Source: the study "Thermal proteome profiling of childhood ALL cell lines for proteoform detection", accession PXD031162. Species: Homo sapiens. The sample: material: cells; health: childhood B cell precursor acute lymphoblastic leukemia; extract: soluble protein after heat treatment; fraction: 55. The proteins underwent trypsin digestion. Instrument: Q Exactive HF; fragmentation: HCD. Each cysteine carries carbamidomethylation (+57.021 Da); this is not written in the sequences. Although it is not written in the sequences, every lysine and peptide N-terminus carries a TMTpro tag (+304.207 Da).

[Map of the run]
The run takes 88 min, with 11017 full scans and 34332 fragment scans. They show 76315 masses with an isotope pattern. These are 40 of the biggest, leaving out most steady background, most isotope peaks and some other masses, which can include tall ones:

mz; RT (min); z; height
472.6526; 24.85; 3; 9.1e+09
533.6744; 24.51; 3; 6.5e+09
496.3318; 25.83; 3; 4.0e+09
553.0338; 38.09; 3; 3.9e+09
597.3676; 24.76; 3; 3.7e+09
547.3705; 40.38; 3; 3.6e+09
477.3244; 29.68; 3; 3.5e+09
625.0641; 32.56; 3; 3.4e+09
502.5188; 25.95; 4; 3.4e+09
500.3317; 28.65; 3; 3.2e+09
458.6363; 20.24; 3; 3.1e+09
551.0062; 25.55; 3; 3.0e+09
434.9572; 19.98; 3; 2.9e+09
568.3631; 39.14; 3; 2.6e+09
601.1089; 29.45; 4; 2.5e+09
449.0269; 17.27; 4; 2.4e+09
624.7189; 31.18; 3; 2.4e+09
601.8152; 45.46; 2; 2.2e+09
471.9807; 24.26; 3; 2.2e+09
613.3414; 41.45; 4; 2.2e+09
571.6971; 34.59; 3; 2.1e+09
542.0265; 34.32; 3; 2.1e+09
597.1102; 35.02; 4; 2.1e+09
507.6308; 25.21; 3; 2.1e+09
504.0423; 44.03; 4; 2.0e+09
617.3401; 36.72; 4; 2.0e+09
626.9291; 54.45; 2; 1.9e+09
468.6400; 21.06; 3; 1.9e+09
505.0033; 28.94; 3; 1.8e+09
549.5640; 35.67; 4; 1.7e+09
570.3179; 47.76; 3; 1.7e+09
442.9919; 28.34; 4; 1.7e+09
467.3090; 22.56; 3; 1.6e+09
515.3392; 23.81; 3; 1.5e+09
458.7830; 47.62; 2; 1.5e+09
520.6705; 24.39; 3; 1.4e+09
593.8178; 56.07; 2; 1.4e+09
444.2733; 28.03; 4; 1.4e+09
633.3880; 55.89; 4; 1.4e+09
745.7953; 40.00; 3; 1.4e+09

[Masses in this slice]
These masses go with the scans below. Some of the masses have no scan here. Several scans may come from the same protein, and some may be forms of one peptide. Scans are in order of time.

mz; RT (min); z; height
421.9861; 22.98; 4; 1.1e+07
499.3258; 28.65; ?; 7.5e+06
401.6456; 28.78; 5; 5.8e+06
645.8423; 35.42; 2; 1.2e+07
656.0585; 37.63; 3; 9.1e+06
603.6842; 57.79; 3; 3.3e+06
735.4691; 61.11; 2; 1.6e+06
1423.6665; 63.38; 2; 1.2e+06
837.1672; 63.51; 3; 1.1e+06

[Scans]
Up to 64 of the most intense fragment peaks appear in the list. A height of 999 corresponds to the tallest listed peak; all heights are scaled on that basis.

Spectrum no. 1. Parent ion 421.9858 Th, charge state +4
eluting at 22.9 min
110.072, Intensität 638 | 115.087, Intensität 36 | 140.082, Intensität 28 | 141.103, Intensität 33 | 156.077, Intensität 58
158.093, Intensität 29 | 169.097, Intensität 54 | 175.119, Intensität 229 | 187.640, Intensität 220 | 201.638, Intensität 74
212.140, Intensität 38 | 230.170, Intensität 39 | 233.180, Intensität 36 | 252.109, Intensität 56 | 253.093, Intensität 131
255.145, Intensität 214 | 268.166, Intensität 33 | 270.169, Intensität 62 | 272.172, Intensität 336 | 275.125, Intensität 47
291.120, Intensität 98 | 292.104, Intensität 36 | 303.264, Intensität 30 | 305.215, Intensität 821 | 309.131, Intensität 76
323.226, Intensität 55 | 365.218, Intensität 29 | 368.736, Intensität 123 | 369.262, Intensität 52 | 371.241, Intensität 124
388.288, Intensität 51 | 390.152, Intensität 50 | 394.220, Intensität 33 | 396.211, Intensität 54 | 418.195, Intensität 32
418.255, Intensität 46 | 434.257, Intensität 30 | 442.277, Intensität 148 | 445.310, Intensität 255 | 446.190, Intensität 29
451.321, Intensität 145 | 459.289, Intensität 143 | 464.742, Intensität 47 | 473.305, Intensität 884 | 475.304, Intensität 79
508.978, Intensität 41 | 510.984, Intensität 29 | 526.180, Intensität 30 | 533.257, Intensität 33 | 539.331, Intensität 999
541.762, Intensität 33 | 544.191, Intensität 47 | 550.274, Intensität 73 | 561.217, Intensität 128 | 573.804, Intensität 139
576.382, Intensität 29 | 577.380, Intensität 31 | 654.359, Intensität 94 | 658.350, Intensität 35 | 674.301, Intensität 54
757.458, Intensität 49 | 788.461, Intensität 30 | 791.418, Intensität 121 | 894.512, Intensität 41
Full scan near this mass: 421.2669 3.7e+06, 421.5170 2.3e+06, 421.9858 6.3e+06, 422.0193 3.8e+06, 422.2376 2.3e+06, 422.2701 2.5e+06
Leading candidate: PALGNHHDPAVPR
Confidence in the match: 0.99
Matched peaks:
ion	m/z
imm. H	110.07
internal-PA-CO	141.10
y1-NH3	158.09
internal-PA	169.10
y1	175.12
internal-NH	252.11
internal-HD	253.09
y2-NH3	255.15
internal-PAV	268.17
y5++	270.17
y2	272.17
internal-HH	275.13
whole tag	305.22
internal-GNH	309.13
internal-PAVP	365.22
y3	371.24
internal-HHD	390.15
y7++	396.21
y4	442.28
a2	445.31
internal-GNHH	446.19
y8++	464.74
b2	473.31
y5	539.33
y10-NH3++	541.76
y10++	550.27
b8++	573.80
y6	654.36
b5	757.46
y7	791.42
b6	894.51

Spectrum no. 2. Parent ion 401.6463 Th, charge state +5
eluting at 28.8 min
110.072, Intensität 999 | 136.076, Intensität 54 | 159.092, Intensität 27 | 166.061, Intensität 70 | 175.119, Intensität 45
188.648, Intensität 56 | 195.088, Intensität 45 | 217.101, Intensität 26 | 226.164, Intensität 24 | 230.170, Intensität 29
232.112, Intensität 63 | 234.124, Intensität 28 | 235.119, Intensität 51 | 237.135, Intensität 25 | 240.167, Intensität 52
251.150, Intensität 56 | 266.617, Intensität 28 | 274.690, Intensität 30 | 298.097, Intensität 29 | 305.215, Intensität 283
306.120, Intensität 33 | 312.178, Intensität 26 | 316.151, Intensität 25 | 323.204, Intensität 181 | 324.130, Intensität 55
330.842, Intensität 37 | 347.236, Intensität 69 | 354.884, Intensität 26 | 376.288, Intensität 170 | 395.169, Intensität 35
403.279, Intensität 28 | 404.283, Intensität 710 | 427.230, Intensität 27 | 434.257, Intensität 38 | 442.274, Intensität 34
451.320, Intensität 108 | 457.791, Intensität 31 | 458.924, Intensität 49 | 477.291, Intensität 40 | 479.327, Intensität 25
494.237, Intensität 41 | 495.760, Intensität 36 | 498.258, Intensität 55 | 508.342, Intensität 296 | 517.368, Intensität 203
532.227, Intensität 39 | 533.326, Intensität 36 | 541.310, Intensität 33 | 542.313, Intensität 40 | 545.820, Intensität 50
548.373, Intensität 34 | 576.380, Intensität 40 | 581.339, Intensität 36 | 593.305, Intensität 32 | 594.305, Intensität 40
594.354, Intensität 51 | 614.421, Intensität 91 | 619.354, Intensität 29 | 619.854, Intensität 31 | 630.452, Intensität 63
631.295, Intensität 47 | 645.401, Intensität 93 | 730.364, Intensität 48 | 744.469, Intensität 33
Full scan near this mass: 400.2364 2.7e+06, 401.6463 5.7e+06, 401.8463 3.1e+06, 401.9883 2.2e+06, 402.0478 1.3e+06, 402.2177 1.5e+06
Leading candidate: VILHGEHAVVHGK
Confidence in the match: 0.99
Matched peaks:
ion	m/z
imm. H	110.07
internal-HG	195.09
y1++	226.16
internal-VH	237.14
internal-LH	251.15
whole tag	305.22
internal-HGE-H2O	306.12
y3++	323.20
internal-HGE	324.13
a1	376.29
internal-GEHA	395.17
b1	404.28
y1	451.32
y6++	457.79
y10+++	458.92
b6++	477.29
y2	508.34
b2	517.37
b7++	545.82
b8++	581.34
y9++	619.35
y9++ 13C	619.85
b3	630.45
y3	645.40
y4	744.47

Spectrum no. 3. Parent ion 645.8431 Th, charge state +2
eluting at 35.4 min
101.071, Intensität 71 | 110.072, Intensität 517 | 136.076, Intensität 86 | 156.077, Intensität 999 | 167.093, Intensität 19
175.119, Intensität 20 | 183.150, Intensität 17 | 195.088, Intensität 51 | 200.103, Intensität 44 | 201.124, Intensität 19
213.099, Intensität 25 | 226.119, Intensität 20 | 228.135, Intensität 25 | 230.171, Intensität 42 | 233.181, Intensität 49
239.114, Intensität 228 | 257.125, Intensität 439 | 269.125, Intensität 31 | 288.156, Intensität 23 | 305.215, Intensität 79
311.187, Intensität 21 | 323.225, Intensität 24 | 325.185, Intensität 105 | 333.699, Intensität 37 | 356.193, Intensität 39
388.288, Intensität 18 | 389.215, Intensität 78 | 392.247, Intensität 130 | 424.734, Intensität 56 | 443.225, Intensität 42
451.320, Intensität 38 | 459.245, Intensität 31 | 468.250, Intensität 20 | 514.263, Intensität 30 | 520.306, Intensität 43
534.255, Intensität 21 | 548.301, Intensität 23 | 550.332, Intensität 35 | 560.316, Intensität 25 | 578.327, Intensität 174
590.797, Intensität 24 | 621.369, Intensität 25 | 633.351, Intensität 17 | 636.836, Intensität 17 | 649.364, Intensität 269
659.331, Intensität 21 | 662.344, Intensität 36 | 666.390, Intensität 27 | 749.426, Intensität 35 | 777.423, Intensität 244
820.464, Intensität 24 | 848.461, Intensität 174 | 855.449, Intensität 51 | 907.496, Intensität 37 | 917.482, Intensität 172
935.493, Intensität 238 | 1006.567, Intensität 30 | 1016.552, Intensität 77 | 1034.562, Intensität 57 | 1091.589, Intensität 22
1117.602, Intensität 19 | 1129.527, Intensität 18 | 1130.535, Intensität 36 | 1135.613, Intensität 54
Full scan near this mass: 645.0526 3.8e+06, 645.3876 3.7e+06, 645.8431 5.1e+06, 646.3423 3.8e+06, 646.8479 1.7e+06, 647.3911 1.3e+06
Leading candidate: SWAQASVTH
Confidence in the match: 0.99
Matched peaks:
ion	m/z
imm. Q	101.07
imm. H	110.07
y1	156.08
internal-AQ	200.10
internal-VT	201.12
y2-H2O	239.11
y2	257.13
internal-SVT	288.16
whole tag	305.22
y3	356.19
b1	392.25
y4	443.23
y5	514.26
a2	550.33
b2-H2O	560.32
b2	578.33
a3	621.37
precursor-H2O++	636.84
b3	649.36
a4	749.43
b4	777.42
a5	820.46
b5	848.46
a6	907.50
b6-H2O	917.48
b6	935.49
a7	1006.57
b7-H2O	1016.55
b7	1034.56
b8-H2O	1117.60
b8	1135.61

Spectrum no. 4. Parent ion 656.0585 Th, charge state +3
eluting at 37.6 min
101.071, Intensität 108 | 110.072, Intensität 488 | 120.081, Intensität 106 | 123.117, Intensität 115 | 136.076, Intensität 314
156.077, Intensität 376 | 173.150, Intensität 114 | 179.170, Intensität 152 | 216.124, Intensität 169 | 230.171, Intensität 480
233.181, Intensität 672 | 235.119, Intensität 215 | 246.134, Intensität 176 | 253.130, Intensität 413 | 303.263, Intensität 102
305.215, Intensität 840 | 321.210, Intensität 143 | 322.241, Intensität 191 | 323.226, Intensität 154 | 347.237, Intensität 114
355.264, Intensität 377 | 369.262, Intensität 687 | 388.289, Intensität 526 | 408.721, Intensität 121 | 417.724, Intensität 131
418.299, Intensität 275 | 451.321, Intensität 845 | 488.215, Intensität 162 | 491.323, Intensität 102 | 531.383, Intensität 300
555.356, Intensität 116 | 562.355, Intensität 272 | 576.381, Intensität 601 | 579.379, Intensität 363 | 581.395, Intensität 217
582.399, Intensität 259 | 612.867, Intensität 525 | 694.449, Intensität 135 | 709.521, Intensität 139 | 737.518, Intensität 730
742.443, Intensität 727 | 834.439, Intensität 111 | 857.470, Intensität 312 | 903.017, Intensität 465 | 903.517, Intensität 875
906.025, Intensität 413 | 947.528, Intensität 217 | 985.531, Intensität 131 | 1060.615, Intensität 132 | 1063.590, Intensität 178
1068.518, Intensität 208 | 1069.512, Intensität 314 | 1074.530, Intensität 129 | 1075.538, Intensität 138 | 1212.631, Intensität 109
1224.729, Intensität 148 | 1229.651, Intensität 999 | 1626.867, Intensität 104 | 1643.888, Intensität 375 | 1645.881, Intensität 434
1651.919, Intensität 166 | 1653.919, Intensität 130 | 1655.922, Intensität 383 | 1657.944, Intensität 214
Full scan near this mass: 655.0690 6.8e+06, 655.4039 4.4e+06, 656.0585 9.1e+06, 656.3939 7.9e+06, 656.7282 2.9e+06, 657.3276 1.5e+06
Leading candidate: KPFQDYQK
Confidence in the match: 0.99
Matched peaks:
ion	m/z
imm. Q	101.07
imm. F	120.08
imm. Y	136.08
whole tag	305.22
b1++	369.26
y1	451.32
internal-PFQD	488.22
b3++	491.32
b4++	555.36
y2-NH3	562.36
y2	579.38
b5++	612.87
a1	709.52
b1	737.52
y3	742.44
y4	857.47
y5	985.53
y7-NH3	1212.63
b5	1224.73
y7	1229.65

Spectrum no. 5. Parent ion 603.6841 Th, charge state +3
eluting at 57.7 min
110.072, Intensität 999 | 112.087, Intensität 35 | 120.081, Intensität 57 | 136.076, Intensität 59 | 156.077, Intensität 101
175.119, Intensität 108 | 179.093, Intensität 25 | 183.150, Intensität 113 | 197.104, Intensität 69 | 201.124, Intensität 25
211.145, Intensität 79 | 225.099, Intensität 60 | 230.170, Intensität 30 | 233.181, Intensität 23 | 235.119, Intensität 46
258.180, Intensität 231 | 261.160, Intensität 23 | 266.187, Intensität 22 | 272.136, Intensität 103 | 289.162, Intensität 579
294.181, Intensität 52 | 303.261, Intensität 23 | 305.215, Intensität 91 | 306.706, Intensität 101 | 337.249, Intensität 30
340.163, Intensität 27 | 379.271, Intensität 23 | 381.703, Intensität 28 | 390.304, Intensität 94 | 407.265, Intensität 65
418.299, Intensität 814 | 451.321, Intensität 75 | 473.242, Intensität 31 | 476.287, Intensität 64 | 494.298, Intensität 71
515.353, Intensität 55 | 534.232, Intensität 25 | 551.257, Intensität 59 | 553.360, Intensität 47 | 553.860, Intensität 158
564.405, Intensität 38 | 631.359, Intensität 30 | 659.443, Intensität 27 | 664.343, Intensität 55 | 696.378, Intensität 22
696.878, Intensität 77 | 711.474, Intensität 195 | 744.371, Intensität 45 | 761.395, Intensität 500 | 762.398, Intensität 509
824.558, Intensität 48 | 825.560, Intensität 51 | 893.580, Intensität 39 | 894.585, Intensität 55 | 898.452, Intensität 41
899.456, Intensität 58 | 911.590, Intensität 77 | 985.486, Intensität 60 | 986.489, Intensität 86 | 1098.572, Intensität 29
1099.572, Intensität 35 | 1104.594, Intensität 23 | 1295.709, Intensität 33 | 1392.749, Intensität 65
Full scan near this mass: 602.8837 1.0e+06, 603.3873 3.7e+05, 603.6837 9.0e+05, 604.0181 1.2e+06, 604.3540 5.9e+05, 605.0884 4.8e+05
Leading candidate: LPPVLSHPIFDNR
Confidence in the match: 0.99
Matched peaks:
ion	m/z
imm. H	110.07
imm. R-NH3	112.09
imm. F	120.08
y1	175.12
internal-PI-CO	183.15
internal-SH-CO	197.10
internal-LS	201.12
internal-PI	211.15
internal-SH	225.10
internal-HP	235.12
internal-IF	261.16
y2-NH3	272.14
y2	289.16
internal-PPV	294.18
whole tag	305.22
a1	390.30
internal-PPVL	407.27
b1	418.30
internal-PIFD	473.24
internal-PPVLS	494.30
b2	515.35
y4-NH3	534.23
y4	551.26
internal-PPVLSH	631.36
y5	664.34
y12++	696.38
b4	711.47
y6-NH3	744.37
y6	761.40
b5	824.56
b5 13C	825.56
b6-H2O	893.58
y7	898.45
b6	911.59
y8	985.49
y9	1098.57
y9 13C	1099.57

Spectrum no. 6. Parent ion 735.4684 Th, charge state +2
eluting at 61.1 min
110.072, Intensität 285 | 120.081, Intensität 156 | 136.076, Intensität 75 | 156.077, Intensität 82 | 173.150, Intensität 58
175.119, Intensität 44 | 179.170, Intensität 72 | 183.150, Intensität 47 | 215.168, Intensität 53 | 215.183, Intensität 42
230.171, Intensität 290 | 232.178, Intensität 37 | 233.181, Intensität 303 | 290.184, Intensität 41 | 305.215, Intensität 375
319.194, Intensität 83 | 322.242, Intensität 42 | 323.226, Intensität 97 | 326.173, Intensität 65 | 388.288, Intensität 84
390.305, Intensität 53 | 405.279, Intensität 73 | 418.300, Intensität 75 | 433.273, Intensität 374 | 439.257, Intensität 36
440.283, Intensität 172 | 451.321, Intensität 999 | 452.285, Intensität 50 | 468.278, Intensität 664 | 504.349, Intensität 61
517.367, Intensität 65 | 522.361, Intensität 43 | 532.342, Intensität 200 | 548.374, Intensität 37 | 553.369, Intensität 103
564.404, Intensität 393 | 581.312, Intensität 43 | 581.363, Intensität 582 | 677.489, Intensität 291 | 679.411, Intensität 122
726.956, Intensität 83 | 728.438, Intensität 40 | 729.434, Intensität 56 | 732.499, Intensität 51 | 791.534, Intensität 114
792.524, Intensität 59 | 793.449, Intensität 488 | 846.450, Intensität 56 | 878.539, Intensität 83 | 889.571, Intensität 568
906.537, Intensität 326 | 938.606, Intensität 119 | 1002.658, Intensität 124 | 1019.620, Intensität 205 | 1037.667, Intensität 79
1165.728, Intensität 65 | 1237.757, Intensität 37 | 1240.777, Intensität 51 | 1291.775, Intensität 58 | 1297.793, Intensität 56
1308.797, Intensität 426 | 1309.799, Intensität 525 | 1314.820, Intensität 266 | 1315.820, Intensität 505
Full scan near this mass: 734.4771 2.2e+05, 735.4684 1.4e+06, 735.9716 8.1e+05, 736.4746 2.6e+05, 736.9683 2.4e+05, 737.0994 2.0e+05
Leading candidate: YLPDIIK
Confidence in the match: 0.50
Other contenders: QVFNLLK 0.40
The fragments do not clearly separate these candidates.
Matched peaks (first sequence):
ion	m/z
imm. Y	136.08
whole tag	305.22
internal-LPD	326.17
internal-LPDI	439.26
a1	440.28
y1	451.32
b1	468.28
a2	553.37
y2	564.40
b2	581.36
y3	677.49
precursor-NH3++	726.96
y4	792.52
b4	793.45
a5	878.54
y5	889.57
b5	906.54
y6	1002.66
b6	1019.62

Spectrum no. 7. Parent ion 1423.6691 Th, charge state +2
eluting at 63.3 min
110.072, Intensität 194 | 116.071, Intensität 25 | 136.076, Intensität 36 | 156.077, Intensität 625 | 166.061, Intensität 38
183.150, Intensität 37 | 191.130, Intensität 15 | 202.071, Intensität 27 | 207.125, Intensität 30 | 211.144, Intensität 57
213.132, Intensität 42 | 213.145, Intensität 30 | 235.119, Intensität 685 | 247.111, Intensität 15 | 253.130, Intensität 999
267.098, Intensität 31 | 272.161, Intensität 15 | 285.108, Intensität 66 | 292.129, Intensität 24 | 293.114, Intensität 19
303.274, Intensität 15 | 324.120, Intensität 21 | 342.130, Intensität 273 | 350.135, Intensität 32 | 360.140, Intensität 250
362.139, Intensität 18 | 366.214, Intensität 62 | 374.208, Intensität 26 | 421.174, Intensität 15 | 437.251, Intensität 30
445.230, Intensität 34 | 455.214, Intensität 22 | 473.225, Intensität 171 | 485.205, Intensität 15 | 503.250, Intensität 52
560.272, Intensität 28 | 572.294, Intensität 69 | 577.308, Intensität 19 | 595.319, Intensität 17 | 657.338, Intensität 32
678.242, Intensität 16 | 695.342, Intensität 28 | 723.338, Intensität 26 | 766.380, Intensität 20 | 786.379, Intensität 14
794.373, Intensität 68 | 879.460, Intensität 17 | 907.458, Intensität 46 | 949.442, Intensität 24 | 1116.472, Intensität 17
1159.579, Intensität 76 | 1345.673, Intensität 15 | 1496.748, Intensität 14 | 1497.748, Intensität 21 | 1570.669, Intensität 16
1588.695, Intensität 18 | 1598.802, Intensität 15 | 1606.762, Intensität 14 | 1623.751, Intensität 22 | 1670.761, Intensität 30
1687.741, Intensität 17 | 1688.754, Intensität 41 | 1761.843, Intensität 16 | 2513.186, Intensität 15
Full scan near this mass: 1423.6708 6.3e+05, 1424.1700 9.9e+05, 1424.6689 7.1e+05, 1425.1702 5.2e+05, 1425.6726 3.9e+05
Leading candidate: no reliable match

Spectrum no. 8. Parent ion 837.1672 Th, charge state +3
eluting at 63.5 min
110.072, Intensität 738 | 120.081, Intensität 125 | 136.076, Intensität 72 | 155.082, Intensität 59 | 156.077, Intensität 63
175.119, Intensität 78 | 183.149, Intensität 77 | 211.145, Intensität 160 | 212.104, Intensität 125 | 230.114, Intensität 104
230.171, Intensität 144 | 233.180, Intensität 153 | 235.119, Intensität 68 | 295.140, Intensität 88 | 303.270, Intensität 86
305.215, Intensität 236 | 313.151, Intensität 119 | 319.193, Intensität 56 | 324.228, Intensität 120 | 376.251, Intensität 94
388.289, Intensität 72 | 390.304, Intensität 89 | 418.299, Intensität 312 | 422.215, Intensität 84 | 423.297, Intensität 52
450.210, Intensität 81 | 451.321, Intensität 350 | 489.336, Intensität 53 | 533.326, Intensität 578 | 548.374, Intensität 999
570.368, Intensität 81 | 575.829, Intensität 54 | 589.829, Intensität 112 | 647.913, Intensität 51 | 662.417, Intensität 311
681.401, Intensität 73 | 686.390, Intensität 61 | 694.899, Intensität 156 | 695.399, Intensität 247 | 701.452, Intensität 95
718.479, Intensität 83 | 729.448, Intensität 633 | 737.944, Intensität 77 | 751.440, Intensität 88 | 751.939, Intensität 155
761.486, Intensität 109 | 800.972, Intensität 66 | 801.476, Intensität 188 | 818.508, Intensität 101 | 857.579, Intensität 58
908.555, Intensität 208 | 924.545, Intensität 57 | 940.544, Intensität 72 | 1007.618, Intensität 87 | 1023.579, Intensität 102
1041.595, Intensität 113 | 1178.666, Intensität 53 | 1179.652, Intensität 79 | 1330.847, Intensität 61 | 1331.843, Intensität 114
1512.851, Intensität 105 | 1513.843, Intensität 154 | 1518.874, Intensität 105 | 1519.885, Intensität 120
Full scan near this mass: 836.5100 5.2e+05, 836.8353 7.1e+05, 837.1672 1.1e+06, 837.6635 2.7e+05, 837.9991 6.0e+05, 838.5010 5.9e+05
Leading candidate: IDPVPNTHPLLVFVNPK selected as M+1
Confidence in the match: 0.99
Matched peaks:
ion	m/z
imm. H	110.07
imm. F	120.08
internal-PL-CO	183.15
internal-PL	211.15
internal-PN	212.10
internal-HP	235.12
internal-PNT-H2O	295.14
whole tag	305.22
internal-PNT	313.15
internal-PLL	324.23
a1	390.30
b1	418.30
internal-PLLV	423.30
internal-PNTH	450.21
y1	451.32
b2	533.33
y2	548.37
internal-PLLVF	570.37
b8++	589.83
y3	662.42
b10-NH3++	686.39
b10++	694.90
b10++ 13C	695.40
a4	701.45
b4	729.45
b11++	751.44
b11++ 13C	751.94
y4	761.49
b12++	800.97
b12++ 13C	801.48
y5	908.56
b6	940.54
y6	1007.62
b7-H2O	1023.58
b7	1041.60
y9	1330.85
y9 13C	1331.84

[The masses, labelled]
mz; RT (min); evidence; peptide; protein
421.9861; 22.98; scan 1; PALGNHHDPAVPR; APBB1IP
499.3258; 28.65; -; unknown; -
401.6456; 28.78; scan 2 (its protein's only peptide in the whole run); VILHGEHAVVHGK; MVK (rests on one peptide)
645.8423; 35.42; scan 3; SWAQASVTH; PRRC2A
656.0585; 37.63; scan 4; KPFQDYQK; PRRC2A
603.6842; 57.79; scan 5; LPPVLSHPIFDNR; RELA
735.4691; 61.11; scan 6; YLPDIIK (uncertain); -
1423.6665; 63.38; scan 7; unknown; -
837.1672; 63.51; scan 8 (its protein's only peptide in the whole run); IDPVPNTHPLLVFVNPK selected as M+1; DGKA (rests on one peptide)

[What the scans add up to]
- Scans 3 and 4: 2 peptides of Protein PRRC2A (PRRC2A, P48634). These scans cover residues 141-149 and 2056-2063 of its 2157 residues.